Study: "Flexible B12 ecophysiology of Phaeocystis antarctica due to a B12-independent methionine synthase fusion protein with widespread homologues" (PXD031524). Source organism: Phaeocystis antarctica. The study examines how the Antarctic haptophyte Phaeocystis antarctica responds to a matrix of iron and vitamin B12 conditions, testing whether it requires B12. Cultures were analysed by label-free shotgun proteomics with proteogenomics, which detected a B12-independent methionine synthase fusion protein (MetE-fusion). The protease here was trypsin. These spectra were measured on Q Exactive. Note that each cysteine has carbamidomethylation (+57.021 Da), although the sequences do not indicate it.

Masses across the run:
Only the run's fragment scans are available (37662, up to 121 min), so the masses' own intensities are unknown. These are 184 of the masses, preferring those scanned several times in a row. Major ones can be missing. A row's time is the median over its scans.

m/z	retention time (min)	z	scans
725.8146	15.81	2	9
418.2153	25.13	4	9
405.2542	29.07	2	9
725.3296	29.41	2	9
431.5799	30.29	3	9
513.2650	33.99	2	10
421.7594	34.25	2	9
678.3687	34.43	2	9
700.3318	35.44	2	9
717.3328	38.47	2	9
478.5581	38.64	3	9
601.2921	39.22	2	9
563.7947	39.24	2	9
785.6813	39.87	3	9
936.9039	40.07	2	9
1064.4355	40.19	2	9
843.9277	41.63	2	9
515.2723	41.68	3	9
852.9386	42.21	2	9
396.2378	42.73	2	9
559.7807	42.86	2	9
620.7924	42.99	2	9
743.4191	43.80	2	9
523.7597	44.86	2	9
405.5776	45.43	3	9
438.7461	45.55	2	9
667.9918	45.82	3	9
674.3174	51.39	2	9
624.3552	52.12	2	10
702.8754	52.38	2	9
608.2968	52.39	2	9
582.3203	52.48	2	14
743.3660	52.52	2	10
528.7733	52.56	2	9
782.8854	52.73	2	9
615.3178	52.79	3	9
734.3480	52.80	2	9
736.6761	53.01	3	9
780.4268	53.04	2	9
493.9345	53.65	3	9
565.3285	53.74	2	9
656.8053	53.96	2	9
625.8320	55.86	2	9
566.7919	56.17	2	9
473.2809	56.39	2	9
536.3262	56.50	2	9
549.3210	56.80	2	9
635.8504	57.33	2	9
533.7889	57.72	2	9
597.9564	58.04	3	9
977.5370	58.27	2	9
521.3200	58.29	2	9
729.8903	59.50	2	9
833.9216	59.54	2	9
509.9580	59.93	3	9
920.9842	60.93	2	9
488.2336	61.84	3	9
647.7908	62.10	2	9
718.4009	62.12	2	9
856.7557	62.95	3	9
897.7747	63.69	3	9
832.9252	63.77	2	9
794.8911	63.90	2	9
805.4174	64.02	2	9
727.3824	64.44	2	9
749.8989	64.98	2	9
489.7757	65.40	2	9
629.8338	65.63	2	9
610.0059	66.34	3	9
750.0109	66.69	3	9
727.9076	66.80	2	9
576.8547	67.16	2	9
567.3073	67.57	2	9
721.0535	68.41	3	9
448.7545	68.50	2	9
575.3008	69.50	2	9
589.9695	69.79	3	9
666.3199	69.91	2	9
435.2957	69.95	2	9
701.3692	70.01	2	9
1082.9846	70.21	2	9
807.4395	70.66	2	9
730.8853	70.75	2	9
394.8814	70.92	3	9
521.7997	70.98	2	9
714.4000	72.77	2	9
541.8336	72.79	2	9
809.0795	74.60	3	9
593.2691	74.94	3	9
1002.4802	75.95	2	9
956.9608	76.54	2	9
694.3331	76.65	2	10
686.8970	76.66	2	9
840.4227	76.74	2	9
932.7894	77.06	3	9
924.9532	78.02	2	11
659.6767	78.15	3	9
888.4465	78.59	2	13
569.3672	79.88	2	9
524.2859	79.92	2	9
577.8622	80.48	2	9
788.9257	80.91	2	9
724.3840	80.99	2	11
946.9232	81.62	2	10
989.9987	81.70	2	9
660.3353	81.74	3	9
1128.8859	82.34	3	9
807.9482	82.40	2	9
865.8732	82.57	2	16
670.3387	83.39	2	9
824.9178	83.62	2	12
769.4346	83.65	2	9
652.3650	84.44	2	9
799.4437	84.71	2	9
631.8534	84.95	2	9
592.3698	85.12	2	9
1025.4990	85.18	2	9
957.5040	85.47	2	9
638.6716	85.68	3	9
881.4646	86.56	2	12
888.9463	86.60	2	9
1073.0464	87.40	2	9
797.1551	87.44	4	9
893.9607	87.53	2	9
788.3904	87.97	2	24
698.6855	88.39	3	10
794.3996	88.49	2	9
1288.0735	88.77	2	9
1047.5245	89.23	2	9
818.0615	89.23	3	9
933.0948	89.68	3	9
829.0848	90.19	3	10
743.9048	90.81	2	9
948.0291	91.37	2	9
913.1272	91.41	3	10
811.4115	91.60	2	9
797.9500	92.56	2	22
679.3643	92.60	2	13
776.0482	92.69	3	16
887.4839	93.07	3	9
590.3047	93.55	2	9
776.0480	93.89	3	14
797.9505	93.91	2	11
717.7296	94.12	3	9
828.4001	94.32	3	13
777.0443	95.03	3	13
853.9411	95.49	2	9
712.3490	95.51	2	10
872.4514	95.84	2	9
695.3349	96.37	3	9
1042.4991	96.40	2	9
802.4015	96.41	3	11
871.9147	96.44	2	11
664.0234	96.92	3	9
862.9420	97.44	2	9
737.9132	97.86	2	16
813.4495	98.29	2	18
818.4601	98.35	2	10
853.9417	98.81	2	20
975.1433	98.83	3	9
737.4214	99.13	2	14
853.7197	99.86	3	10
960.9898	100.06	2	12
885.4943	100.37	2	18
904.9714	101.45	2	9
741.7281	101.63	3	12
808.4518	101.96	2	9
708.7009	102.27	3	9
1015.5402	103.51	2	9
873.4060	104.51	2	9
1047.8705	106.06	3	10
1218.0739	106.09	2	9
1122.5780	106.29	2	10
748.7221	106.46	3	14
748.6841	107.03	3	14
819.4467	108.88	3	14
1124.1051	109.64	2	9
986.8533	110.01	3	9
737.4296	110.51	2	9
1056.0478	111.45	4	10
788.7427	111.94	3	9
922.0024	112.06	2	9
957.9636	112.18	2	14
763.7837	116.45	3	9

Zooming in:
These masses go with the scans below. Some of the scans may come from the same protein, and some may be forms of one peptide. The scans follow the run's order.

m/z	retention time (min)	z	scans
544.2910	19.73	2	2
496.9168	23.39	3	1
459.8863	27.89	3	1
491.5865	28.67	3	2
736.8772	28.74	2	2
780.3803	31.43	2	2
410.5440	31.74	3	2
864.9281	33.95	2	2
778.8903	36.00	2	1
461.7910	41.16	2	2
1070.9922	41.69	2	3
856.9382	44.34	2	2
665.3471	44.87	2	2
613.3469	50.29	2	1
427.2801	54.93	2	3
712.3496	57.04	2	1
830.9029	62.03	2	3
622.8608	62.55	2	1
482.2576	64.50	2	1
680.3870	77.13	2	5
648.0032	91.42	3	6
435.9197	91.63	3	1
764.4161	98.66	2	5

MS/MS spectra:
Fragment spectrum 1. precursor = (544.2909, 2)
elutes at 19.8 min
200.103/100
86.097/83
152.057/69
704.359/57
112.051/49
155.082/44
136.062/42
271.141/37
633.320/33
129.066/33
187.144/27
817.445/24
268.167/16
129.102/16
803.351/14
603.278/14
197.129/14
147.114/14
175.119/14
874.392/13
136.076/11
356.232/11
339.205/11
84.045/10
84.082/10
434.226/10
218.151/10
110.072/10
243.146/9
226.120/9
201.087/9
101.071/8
Plausible peptides:
1. AGAALAAQSEAK	99%
Labelled peaks:
84.045 → E-18 immonium
84.082 → K-17 immonium
86.097 → L/I immonium
101.071 → a2
129.066 → b2
129.102 → y1-18
147.114 → y1
200.103 → b3
201.087 → EA internal
218.151 → y2
243.146 → a4
271.141 → b4
434.226 → y4
633.320 → y6
704.359 → y7
817.445 → y8

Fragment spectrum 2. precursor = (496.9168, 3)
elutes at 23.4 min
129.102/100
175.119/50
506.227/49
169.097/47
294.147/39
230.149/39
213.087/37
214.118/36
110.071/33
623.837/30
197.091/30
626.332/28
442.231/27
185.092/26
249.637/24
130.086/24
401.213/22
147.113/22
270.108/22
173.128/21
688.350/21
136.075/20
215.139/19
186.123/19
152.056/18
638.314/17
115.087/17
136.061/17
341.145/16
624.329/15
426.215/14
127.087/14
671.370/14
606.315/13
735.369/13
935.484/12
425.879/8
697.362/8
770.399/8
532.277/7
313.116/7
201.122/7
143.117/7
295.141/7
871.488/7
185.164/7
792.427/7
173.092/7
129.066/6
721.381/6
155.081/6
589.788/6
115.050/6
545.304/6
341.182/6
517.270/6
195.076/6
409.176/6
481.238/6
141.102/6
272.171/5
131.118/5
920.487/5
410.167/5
Plausible peptides:
1. VNPDGASLTKPDM[Oxidation]K	99%
Labelled peaks:
129.102 → y1-18
130.086 → y1-17
147.113 → y1
186.123 → a2
197.091 → b2-17
214.118 → b2
230.149 → y2-64
270.108 → PDG internal
294.147 → y2
341.145 → PDGA internal
341.182 → KPD internal
409.176 → y3
425.879 → y12^3+
442.231 → y4-64
506.227 → y4
532.277 → y10^2+
589.788 → y11^2+
606.315 → y12-64^2+
638.314 → y12^2+
671.370 → y6-64
735.369 → y6
871.488 → y8-64
935.484 → y8

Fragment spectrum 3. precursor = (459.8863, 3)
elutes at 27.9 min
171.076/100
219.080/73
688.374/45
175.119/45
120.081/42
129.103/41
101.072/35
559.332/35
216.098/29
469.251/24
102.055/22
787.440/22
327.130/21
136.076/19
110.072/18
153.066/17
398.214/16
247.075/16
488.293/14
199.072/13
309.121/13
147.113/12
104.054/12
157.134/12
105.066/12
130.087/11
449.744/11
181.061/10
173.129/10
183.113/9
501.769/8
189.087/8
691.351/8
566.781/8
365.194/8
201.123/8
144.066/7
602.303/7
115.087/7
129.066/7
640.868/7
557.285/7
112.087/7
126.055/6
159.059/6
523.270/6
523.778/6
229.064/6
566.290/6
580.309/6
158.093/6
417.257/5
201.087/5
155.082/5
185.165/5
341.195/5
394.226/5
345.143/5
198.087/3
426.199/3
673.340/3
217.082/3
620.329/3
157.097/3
Plausible peptides:
1. DMESQVEAANKR	99%
Labelled peaks:
101.072 → Q immonium
102.055 → E immonium
104.054 → M immonium
112.087 → R-17 immonium
158.093 → y1-17
175.119 → y1
219.080 → a2
229.064 → b2-18
247.075 → b2
327.130 → ESQ-18 internal
345.143 → ESQ internal
394.226 → y7^2+
417.257 → y3
449.744 → y8-17^2+
488.293 → y4
501.769 → y9^2+
557.285 → y10-18^2+
559.332 → y5
566.290 → y10^2+
688.374 → y6
787.440 → y7

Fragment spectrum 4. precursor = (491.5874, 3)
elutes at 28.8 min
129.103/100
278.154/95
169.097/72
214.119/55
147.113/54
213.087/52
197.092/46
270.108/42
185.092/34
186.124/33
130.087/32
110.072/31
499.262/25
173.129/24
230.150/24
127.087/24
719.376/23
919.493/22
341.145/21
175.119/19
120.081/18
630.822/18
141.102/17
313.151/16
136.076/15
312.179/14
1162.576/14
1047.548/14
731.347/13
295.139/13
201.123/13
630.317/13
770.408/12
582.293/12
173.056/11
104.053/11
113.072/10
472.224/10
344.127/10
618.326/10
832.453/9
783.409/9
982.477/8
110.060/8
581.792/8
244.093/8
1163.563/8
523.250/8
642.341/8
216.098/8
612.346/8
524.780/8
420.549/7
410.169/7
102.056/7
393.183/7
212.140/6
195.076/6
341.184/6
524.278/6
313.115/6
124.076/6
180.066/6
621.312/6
Against scan 2, the neutral mass is about 15.99 Da lighter. The peaks in common include scan 2's b2 and y1. Moved by the same mass, divided by the ion's charge: that scan's y2 to 278.154, y3 to 393.183, y6 to 719.376, y8 to 919.493, y10^2+ to 524.278.
Plausible peptides:
1. VNPDGASLTKPDMK	99%
Labelled peaks:
104.053 → M immonium
129.103 → y1-18
130.087 → y1-17
147.113 → y1
186.124 → a2
197.092 → y3^2+
214.119 → b2
216.098 → GAS internal
244.093 → DGA internal
270.108 → PDG internal
278.154 → y2
341.145 → PDGA internal
341.184 → KPD internal
344.127 → PDM internal
393.183 → y3
420.549 → y12^3+
472.224 → y4-18
524.278 → y10^2+
524.780 → y10^2+ 13C
581.792 → y11^2+
582.293 → y11^2+ 13C
618.326 → y5
621.312 → y12-18^2+
630.317 → y12^2+
630.822 → y12^2+ 13C
719.376 → y6
832.453 → y7
919.493 → y8
1047.548 → y10
1162.576 → y11

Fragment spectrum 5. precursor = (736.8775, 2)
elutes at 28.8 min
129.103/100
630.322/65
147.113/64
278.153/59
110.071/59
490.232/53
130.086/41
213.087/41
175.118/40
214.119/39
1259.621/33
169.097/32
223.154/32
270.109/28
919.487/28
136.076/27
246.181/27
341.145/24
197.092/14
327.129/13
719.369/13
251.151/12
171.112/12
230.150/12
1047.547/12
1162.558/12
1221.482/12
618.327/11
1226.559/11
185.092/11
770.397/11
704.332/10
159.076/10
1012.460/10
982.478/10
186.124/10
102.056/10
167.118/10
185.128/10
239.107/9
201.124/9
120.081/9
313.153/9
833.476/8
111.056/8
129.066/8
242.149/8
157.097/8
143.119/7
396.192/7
The same neutral mass as scan 4, in a different charge state and at about the same time. The peaks in common include scan 4's y1, y2, y5, y6, y8, y10, y11 and y12^2+.
Plausible peptides:
1. VNPDGASLTKPDMK	99%
Labelled peaks:
129.066 → GA internal
129.103 → y1-18
130.086 → y1-17
147.113 → y1
159.076 → AS internal
185.092 → PD-28 internal
186.124 → a2
197.092 → b2-17
201.124 → SL internal
213.087 → PD internal
214.119 → b2
230.150 → TK internal
270.109 → PDG internal
278.153 → y2
327.129 → NPD internal
341.145 → PDGA internal
490.232 → y4
618.327 → y5
630.322 → y12^2+
719.369 → y6
919.487 → y8
1047.547 → y10
1162.558 → y11
1259.621 → y12

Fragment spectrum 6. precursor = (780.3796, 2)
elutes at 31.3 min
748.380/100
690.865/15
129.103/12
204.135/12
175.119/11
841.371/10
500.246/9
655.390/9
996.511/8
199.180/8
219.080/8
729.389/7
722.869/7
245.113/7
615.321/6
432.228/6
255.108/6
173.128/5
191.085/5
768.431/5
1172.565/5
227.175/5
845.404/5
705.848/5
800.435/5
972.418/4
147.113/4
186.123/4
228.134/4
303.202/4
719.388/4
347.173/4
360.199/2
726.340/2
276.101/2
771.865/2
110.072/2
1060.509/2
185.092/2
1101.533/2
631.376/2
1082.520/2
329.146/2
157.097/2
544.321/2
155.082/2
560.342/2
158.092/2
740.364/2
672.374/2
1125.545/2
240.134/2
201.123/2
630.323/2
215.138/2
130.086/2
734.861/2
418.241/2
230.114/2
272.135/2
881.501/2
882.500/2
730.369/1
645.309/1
Plausible peptides:
1. DRVEPEDLQM[Oxidation]GVR	99%
Labelled peaks:
158.092 → y1-17
175.119 → y1
255.108 → b2-17
272.135 → b2
360.199 → y6^2+
500.246 → b4
655.390 → y6-64
690.865 → y12-64^2+
719.388 → y6
722.869 → y12^2+
726.340 → b6
748.380 → prec-64^2+
771.865 → prec-17^2+
841.371 → b7
996.511 → y9-64
1060.509 → y9
1082.520 → b9

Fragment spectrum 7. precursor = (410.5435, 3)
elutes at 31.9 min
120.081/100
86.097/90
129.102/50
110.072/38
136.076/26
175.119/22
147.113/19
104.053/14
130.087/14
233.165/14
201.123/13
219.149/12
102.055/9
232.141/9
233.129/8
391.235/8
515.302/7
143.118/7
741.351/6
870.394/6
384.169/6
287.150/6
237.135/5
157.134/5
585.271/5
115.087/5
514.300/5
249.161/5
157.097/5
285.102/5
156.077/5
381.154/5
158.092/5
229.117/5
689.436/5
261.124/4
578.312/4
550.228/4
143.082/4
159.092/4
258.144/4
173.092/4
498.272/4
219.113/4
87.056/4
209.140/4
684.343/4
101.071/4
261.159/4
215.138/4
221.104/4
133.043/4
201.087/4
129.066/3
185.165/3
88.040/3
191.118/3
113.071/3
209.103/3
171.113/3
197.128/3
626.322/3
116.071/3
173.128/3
Plausible peptides:
1. LFVEDGAHVDK	99%
Labelled peaks:
86.097 → L/I immonium
88.040 → D immonium
101.071 → GA-28 internal
102.055 → E immonium
110.072 → H immonium
120.081 → F immonium
129.066 → GA internal
129.102 → y1-18
130.087 → y1-17
147.113 → y1
201.123 → VE-28 internal
209.103 → AH internal
209.140 → HV-28 internal
229.117 → VE internal
233.165 → a2
237.135 → HV internal
261.159 → b2
381.154 → DGAH internal
498.272 → y4
626.322 → y6
741.351 → y7
870.394 → y8

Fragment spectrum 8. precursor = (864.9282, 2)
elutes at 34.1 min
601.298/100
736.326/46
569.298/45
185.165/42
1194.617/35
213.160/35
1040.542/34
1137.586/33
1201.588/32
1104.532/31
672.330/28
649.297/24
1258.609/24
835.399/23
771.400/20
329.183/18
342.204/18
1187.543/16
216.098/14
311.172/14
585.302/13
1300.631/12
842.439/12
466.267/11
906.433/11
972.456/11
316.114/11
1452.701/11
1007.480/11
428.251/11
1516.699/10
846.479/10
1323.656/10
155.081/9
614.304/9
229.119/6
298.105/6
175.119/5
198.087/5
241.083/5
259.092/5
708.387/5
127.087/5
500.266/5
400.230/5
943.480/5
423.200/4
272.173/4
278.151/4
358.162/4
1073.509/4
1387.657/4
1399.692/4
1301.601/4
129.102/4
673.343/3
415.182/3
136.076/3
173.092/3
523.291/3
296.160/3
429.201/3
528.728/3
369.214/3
Plausible peptides:
1. IVEEGPPTAVSPETM[Oxidation]R	99%
Labelled peaks:
127.087 → GP-28 internal
155.081 → GP internal
173.092 → TA internal
175.119 → y1
185.165 → a2
213.160 → b2
229.119 → VE internal
241.083 → EE-18 internal
259.092 → EE internal
278.151 → PPT-18 internal
296.160 → PPT internal
298.105 → EEG-18 internal
316.114 → EEG internal
342.204 → b3
358.162 → VEE internal
369.214 → PTAV internal
415.182 → VEEG internal
423.200 → y3
466.267 → PPTAV internal
569.298 → y11-64^2+
585.302 → y5-64
601.298 → y11^2+
649.297 → y5
672.330 → y6-64
736.326 → y6
771.400 → y7-64
835.399 → y7
842.439 → y8-64
906.433 → y8
943.480 → y9-64
1007.480 → y9
1040.542 → y10-64
1104.532 → y10
1137.586 → y11-64
1194.617 → y12-64
1201.588 → y11
1258.609 → y12
1323.656 → y13-64
1387.657 → y13
1452.701 → y14-64
1516.699 → y14

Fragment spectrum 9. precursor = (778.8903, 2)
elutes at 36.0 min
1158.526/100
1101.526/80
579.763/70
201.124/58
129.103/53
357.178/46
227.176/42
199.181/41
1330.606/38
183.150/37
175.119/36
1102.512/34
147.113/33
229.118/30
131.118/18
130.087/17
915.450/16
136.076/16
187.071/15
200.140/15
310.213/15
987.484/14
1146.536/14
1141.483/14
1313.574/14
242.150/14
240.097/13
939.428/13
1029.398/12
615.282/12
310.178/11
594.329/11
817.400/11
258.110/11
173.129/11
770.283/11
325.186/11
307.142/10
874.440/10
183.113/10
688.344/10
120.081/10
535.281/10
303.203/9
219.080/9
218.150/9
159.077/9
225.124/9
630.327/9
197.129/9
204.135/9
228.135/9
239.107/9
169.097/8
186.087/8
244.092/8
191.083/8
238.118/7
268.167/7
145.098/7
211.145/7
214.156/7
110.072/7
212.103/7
Plausible peptides:
1. VEQVGEGTYGQVYK	90%
Labelled peaks:
129.103 → y1-18
130.087 → y1-17
136.076 → Y immonium
147.113 → y1
201.124 → a2
229.118 → b2
244.092 → GEG internal
310.178 → y2
357.178 → b3
594.329 → y5
915.450 → y8
1101.526 → y10

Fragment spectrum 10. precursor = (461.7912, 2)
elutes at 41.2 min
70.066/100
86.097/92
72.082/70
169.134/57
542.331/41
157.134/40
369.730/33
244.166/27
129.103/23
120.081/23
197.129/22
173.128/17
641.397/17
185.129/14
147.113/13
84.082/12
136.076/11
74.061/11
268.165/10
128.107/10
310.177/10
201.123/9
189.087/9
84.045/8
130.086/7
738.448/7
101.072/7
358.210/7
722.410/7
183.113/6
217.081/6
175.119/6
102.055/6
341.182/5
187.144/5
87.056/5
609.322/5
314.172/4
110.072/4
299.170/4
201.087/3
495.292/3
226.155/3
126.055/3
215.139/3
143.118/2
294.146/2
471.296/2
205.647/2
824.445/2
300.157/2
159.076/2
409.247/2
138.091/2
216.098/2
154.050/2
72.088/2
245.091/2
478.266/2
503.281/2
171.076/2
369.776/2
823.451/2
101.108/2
Plausible peptides:
1. ALPVALNPK	99%
Labelled peaks:
70.066 → P immonium
72.082 → V immonium
84.082 → K-17 immonium
86.097 → L/I immonium
87.056 → N immonium
101.108 → K immonium
129.103 → y1-18
130.086 → y1-17
147.113 → y1
157.134 → a2
169.134 → PV-28 internal
185.129 → b2
197.129 → PV internal
226.155 → y2-18
244.166 → y2
268.165 → PVA internal
299.170 → ALN internal
341.182 → y3-17
358.210 → y3
369.730 → y7^2+
471.296 → y4
495.292 → PVALN internal
542.331 → y5
641.397 → y6
738.448 → y7

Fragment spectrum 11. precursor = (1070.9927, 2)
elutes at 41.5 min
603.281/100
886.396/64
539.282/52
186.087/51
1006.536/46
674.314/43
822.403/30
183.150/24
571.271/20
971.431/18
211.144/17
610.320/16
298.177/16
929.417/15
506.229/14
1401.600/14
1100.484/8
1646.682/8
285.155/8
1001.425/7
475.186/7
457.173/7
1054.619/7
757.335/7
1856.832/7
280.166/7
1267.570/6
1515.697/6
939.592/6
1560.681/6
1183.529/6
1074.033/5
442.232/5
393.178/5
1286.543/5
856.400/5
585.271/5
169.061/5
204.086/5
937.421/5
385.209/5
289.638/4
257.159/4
Plausible peptides:
1. ANVPLSSADGEVDPDAPPM[Oxidation]DK	99%
Labelled peaks:
169.061 → b2-17
183.150 → PL-28 internal
186.087 → b2
211.144 → PL internal
257.159 → a3
280.166 → PLS-18 internal
285.155 → b3
298.177 → PLS internal
385.209 → PLSS internal
442.232 → y4-64
457.173 → PPM[Oxidation]D internal
506.229 → y4
539.282 → y5-64
571.271 → PLSSAD internal
585.271 → y5-18
603.281 → y5
610.320 → y6-64
674.314 → y6
822.403 → y8-64
886.396 → y8
937.421 → y9-64
1001.425 → y9
1100.484 → y10
1286.543 → y12
1401.600 → y13
1646.682 → y16
1856.832 → y18

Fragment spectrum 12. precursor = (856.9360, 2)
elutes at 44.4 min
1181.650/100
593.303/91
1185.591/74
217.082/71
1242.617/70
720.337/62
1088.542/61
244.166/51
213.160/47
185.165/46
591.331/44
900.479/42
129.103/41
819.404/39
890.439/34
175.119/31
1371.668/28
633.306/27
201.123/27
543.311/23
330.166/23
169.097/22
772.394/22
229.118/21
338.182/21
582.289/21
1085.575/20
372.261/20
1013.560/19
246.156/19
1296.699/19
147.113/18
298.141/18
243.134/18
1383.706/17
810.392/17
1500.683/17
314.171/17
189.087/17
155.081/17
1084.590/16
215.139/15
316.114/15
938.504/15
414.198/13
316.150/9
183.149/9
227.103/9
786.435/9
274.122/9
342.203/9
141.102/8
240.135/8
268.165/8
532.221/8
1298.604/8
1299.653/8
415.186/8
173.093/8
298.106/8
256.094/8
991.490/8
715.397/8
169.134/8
Relative to scan 8, the neutral mass is about 15.98 Da lighter. Shared peaks include that scan's b2, b3 and y1. Moved by the same mass: that scan's y5 to 633.306, y6 to 720.337, y7 to 819.404, y8 to 890.439, y9 to 991.490.
Plausible peptides:
1. IVEEGPPTAVSPETMR	99%
Labelled peaks:
175.119 → y1
185.165 → a2
213.160 → b2
298.106 → EEG-18 internal
316.114 → EEG internal
342.203 → b3
415.186 → VEEG internal
593.303 → y11^2+
633.306 → y5
720.337 → y6
819.404 → y7
890.439 → y8
991.490 → y9
1088.542 → y10
1185.591 → y11
1242.617 → y12
1371.668 → y13
1500.683 → y14
Probably co-isolated: TDLSDPALNADLDKPK/2 at m/z 856.94, with y1 147.113, b2 217.082, y2 244.166, b3 330.166, y3 372.261, y6 715.397, y7 786.435, y8 900.479, y9 1013.560, y11 1181.650, y13 1383.706

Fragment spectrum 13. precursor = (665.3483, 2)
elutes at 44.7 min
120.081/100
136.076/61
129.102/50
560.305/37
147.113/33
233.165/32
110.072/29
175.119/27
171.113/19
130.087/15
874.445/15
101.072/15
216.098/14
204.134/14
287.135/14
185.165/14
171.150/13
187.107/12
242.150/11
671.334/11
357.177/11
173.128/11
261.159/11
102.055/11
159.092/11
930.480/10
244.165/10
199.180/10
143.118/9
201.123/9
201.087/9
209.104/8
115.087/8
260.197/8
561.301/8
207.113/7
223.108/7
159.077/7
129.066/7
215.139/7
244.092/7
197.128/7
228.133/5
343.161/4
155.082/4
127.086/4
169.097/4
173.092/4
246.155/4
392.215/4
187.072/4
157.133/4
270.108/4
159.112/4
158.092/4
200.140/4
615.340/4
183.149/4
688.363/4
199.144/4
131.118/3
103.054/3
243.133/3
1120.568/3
Plausible peptides:
1. LGADVWQPASTGK	99%
Labelled peaks:
101.072 → Q immonium
129.102 → y1-18
130.087 → y1-17
143.118 → a2
147.113 → y1
159.092 → W immonium
171.113 → b2
187.107 → y2-17
204.134 → y2
242.150 → b3
244.092 → GAD internal
343.161 → GADV internal
357.177 → b4
392.215 → y4
560.305 → y6
671.334 → y7-17
688.363 → y7
874.445 → y8

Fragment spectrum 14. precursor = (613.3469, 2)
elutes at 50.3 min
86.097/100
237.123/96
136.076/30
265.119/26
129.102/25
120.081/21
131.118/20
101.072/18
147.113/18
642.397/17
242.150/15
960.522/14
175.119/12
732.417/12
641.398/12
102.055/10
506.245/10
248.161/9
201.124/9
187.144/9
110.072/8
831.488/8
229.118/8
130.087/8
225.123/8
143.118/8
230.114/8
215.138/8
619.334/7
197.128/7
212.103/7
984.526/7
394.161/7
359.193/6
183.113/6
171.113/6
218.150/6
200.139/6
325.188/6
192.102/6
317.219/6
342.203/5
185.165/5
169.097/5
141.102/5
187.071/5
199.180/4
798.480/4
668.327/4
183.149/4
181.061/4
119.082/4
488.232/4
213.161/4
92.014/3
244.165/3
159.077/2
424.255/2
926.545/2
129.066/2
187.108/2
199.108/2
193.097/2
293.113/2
Plausible peptides:
1. LQLDDPNIVAK	99%
Labelled peaks:
86.097 → L/I immonium
101.072 → Q immonium
129.102 → y1-18
130.087 → y1-17
147.113 → y1
200.139 → y2-18
201.124 → y2-17
218.150 → y2
225.123 → b2-17
242.150 → b2
317.219 → y3
325.188 → PNI internal
424.255 → PNIV internal
641.398 → y6
Probably co-isolated: TYEVLIEETK/2 at m/z 612.82, with y2 248.161, b2 265.119, b3 394.161, y4 506.245, y5 619.334, y6 732.417, y7 831.488, y8 960.522

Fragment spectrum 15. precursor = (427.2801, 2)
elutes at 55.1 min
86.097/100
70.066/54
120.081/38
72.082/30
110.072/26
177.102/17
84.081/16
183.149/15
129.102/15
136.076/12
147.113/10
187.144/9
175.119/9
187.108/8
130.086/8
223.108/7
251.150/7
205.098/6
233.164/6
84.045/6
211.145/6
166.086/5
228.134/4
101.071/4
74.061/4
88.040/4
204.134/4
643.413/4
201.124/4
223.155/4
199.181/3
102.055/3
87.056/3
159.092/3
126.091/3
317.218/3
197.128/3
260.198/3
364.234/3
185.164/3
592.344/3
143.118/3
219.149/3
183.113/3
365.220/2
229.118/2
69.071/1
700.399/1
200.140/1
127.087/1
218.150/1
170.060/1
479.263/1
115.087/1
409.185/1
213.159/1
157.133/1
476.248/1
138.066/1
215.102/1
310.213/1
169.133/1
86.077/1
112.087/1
Plausible peptides:
1. PLVLNLGK	30%
2. none of these	70%
Labelled peaks:
70.066 → P immonium
72.082 → V immonium
84.081 → K-17 immonium
86.097 → L/I immonium
87.056 → N immonium
129.102 → y1-18
130.086 → y1-17
147.113 → y1
183.149 → a2
185.164 → LV-28 internal
187.108 → y2-17
200.140 → LN-28 internal
204.134 → y2
211.145 → b2
213.159 → LV internal
228.134 → LN internal
310.213 → b3
317.218 → y3
643.413 → y6

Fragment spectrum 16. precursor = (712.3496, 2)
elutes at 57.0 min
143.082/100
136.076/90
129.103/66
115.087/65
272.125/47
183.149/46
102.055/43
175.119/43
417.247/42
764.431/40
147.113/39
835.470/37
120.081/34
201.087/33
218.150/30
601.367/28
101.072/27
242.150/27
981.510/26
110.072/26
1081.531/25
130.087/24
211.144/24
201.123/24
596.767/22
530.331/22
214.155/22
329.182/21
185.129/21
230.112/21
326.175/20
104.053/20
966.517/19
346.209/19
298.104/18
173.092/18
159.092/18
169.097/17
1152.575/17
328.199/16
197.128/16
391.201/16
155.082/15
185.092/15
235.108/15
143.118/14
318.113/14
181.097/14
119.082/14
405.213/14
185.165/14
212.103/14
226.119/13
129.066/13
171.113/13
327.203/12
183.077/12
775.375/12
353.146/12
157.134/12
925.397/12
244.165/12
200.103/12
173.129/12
Plausible peptides:
1. AAEADMAYALAQAK	99%
Labelled peaks:
101.072 → Q immonium
102.055 → E immonium
104.053 → M immonium
115.087 → a2
129.103 → y1-18
130.087 → y1-17
136.076 → Y immonium
143.082 → b2
147.113 → y1
157.134 → AL-28 internal
173.092 → AE-28 internal
183.077 → AE-18 internal
185.129 → AL internal
200.103 → AQ internal
201.087 → AE internal
201.123 → y2-17
218.150 → y2
235.108 → AY internal
272.125 → b3
318.113 → ADM internal
328.199 → y3-18
329.182 → y3-17
346.209 → y3
417.247 → y4
530.331 → y5
601.367 → y6
764.431 → y7
835.470 → y8
966.517 → y9
1081.531 → y10
1152.575 → y11

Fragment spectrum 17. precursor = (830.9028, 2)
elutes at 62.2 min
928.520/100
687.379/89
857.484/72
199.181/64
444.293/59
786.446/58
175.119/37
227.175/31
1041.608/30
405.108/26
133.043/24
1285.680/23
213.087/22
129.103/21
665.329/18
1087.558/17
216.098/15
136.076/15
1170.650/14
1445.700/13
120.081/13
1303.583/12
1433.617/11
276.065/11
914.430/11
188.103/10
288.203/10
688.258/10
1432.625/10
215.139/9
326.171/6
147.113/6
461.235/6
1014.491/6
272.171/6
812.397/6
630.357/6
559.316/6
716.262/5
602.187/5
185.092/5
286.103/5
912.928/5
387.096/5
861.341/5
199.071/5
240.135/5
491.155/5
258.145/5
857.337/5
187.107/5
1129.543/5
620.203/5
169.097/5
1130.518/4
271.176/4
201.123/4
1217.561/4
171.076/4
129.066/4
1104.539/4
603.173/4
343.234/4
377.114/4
Plausible peptides:
1. NTCDELAAVGADGVIR	99%
Labelled peaks:
129.066 → GA internal
133.043 → C(cam) immonium
175.119 → y1
188.103 → a2
199.071 → b2-17
216.098 → b2
271.176 → y2-17
276.065 → CD internal
288.203 → y2
377.114 → TCD internal
387.096 → CDE-18 internal
405.108 → CDE internal
444.293 → y4
491.155 → b4
559.316 → y5
602.187 → b5-18
603.173 → b5-17
620.203 → b5
630.357 → y6
687.379 → y7
716.262 → b6-17
786.446 → y8
857.484 → y9
928.520 → y10
1041.608 → y11
1170.650 → y12
1285.680 → y13
1445.700 → y14

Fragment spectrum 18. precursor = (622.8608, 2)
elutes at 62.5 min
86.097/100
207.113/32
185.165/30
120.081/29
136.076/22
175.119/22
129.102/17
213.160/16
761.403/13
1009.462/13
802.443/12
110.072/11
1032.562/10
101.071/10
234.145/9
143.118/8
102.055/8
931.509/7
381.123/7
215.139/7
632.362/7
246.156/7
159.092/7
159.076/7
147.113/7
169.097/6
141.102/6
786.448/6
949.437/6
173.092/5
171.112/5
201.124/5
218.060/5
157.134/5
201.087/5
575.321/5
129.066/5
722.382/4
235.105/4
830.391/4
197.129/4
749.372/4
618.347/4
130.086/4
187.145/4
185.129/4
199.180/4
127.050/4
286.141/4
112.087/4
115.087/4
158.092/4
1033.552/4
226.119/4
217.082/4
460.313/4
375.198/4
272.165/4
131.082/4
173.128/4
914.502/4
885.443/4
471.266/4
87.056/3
Plausible peptides:
1. VLTGIEGDLISK	99%
Labelled peaks:
86.097 → L/I immonium
102.055 → E immonium
129.102 → y1-18
130.086 → y1-17
147.113 → y1
185.165 → a2
213.160 → b2
234.145 → y2
286.141 → GDL internal
460.313 → y4
632.362 → y6
761.403 → y7
931.509 → y9
1032.562 → y10

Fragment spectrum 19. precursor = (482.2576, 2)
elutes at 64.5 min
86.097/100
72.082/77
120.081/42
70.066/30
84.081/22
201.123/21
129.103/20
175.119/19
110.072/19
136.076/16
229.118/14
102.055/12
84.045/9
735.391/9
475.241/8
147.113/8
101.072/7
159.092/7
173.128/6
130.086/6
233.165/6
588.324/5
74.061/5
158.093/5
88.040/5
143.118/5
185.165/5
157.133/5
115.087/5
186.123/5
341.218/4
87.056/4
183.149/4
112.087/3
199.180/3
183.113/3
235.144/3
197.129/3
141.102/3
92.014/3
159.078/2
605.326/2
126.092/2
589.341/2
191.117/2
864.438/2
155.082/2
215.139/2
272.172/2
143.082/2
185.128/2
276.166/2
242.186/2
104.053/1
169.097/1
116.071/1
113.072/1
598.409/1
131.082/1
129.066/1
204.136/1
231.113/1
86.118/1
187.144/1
Plausible peptides:
1. VEFIWNR	95%
Labelled peaks:
72.082 → V immonium
84.045 → E-18 immonium
86.097 → L/I immonium
87.056 → N immonium
102.055 → E immonium
112.087 → R-17 immonium
120.081 → F immonium
158.093 → y1-17
159.092 → W immonium
175.119 → y1
201.123 → a2
229.118 → b2
475.241 → y3
588.324 → y4
735.391 → y5
864.438 → y6

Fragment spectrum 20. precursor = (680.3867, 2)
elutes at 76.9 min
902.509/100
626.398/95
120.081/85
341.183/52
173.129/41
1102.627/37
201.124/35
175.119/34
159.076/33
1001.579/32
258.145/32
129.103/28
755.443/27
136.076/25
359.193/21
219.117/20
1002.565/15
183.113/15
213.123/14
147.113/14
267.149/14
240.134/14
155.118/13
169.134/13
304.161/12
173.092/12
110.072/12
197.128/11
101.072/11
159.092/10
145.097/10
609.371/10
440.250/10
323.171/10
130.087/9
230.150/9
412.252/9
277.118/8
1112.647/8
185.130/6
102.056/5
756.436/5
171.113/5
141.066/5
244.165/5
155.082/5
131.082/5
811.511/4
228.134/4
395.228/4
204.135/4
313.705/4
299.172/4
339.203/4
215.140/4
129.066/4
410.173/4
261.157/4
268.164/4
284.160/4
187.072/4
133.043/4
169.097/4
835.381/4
Plausible peptides:
1. TGVTVFEPGLLAR	99%
Labelled peaks:
102.056 → E immonium
120.081 → F immonium
131.082 → a2
141.066 → b2-18
155.082 → PG internal
159.076 → b2
171.113 → GL internal
173.129 → VT-28 internal
175.119 → y1
183.113 → VT-18 internal
185.130 → LA internal
201.124 → VT internal
230.150 → a3
240.134 → b3-18
258.145 → b3
268.164 → PGL internal
277.118 → FE internal
313.705 → y6^2+
341.183 → b4-18
359.193 → b4
440.250 → b5-18
609.371 → y6-17
626.398 → y6
755.443 → y7
902.509 → y8
1001.579 → y9
1102.627 → y10

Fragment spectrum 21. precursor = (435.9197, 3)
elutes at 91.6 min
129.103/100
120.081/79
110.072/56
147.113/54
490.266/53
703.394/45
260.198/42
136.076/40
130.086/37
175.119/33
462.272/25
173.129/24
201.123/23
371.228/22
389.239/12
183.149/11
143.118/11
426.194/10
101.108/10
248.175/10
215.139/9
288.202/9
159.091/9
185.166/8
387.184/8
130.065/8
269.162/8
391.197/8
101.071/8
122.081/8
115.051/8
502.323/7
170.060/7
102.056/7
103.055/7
Plausible peptides:
1. KFDVLGGSIELK	99%
Labelled peaks:
101.108 → a1
102.056 → E immonium
115.051 → GG internal
120.081 → F immonium
129.103 → y1-18
130.086 → y1-17
147.113 → y1
173.129 → SI-28 internal
201.123 → SI internal
248.175 → a2
260.198 → y2
371.228 → y3-18
387.184 → GSIE internal
389.239 → y3
391.197 → b3
462.272 → a4
490.266 → b4
502.323 → y4
703.394 → y7

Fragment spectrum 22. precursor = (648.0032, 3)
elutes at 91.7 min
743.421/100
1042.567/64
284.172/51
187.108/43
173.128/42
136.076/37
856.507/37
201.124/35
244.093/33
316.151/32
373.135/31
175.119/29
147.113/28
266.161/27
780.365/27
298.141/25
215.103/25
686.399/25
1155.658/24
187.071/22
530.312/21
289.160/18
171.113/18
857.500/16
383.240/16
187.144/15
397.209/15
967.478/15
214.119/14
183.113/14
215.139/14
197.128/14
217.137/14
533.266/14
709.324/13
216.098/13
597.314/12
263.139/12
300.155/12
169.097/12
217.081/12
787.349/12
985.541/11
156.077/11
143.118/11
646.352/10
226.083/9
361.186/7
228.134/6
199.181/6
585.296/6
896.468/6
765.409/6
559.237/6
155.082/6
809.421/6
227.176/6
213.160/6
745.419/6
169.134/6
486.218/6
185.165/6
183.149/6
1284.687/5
Plausible peptides:
1. VTDVNEELGEIGGVFVHK	99%
Labelled peaks:
143.118 → LG-28 internal
147.113 → y1
171.113 → LG internal
173.128 → a2
183.113 → b2-18
187.071 → GE internal
187.108 → DV-28 internal
201.124 → b2
214.119 → VN internal
215.103 → DV internal
216.098 → NE-28 internal
217.081 → TD internal
226.083 → NE-18 internal
228.134 → IGG internal
244.093 → NE internal
266.161 → y2-18
284.172 → y2
298.141 → b3-18
300.155 → ELG internal
316.151 → b3
361.186 → GGVF internal
373.135 → NEE internal
383.240 → y3
397.209 → b4-18
486.218 → NEEL internal
530.312 → y4
686.399 → y6
743.421 → y7
787.349 → b7
856.507 → y8
985.541 → y9
1042.567 → y10
1155.658 → y11
1284.687 → y12

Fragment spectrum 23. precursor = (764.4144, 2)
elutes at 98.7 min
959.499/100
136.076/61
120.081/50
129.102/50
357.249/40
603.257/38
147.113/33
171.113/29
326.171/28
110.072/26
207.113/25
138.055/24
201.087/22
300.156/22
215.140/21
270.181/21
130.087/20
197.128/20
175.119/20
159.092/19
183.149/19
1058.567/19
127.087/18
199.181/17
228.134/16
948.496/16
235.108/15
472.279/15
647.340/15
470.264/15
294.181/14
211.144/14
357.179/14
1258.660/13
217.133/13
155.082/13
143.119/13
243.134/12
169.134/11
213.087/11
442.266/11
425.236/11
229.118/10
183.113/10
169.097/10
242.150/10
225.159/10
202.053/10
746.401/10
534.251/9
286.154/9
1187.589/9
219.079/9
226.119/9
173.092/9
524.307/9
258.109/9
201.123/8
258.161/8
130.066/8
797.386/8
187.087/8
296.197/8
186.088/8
Plausible peptides:
1. LGVAEVPFGWDPIK	99%
Labelled peaks:
120.081 → F immonium
129.102 → y1-18
130.087 → y1-17
143.119 → a2
147.113 → y1
159.092 → W immonium
171.113 → b2
228.134 → GVA internal
270.181 → b3
300.156 → VAE internal
326.171 → EVP internal
357.179 → GVAE internal
357.249 → y3
442.266 → a5
470.264 → b5
472.279 → y4
603.257 → PFGWD internal
959.499 → y8
1058.567 → y9
1258.660 → y11

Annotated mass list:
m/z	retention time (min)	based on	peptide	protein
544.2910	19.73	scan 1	AGAALAAQSEAK	Uncharacterized protein (A0A7S0DYN5)
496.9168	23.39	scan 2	VNPDGASLTKPDM[Oxidation]K	Uncharacterized protein (A0A7S0HI29)
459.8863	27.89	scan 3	DMESQVEAANKR	Uncharacterized protein (A0A7S0DYN5)
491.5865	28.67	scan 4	VNPDGASLTKPDMK	Uncharacterized protein (A0A7S0HI29)
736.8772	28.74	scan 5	VNPDGASLTKPDMK	Uncharacterized protein (A0A7S0HI29)
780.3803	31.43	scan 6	DRVEPEDLQM[Oxidation]GVR	Mg-protoporphyrin IX chelatase (A0A7S0EX97)
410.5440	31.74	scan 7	LFVEDGAHVDK	biotin carboxylase (A0A7S0HS30)
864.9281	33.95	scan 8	IVEEGPPTAVSPETM[Oxidation]R	biotin carboxylase (A0A7S0HS30)
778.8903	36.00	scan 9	VEQVGEGTYGQVYK	Protein kinase domain-containing protein (A0A7S0I699)
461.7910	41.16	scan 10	ALPVALNPK	Uncharacterized protein (A0A7S0ELE4)
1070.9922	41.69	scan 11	ANVPLSSADGEVDPDAPPM[Oxidation]DK	Mg-protoporphyrin IX chelatase (A0A7S0EX97)
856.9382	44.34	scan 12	IVEEGPPTAVSPETMR	biotin carboxylase (A0A7S0HS30)
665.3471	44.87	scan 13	LGADVWQPASTGK	Uncharacterized protein (A0A7S0HEB3)
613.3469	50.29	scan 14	LQLDDPNIVAK	biotin carboxylase (A0A7S0HS30)
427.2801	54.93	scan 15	PLVLNLGK (only a guess)	Uncharacterized protein (A0A7S0NFG9), if the peptide is right
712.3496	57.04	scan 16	AAEADMAYALAQAK	Uncharacterized protein (A0A7S0DYN5)
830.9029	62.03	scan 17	NTCDELAAVGADGVIR	Uncharacterized protein (A0A7S0NFG9)
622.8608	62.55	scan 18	VLTGIEGDLISK	Uncharacterized protein (A0A7S0EMT2)
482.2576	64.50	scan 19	VEFIWNR	biotin carboxylase (A0A7S0HS30)
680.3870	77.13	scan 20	TGVTVFEPGLLAR	Mg-protoporphyrin IX chelatase (A0A7S0EX97)
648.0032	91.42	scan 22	VTDVNEELGEIGGVFVHK	Uncharacterized protein (A0A7S0EMT2)
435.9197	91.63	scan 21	KFDVLGGSIELK	Uncharacterized protein (A0A7S0EMT2)
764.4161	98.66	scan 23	LGVAEVPFGWDPIK	Uncharacterized protein (A0A7S0HI29)

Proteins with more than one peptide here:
- Scans 1, 3 and 16: 3 peptides of Uncharacterized protein (PANT1444_LOCUS1654, A0A7S0DYN5). These scans cover residues 254-267, 281-292 and 318-329 of its 344 residues.
- Scans 2, 4, 5 and 23: 2 peptides of Uncharacterized protein (PANT1444_LOCUS7932, A0A7S0HI29). These scans cover residues 153-180 of its 281 residues.
- Scans 6, 11 and 20: 3 peptides of Mg-protoporphyrin IX chelatase (PANT1444_LOCUS14427, A0A7S0EX97). These scans cover residues 130-142, 309-321 and 613-633 of its 705 residues.
- Scans 7, 8, 12, 14 and 19: 4 peptides of biotin carboxylase (PANT1444_LOCUS14223, A0A7S0HS30). These scans cover residues 75-90, 362-368, 456-466 and 509-519 of its 617 residues.
- Scans 18, 21 and 22: 3 peptides of Uncharacterized protein (PANT1444_LOCUS10839, A0A7S0EMT2). These scans cover residues 155-166 and 269-298 of its 324 residues.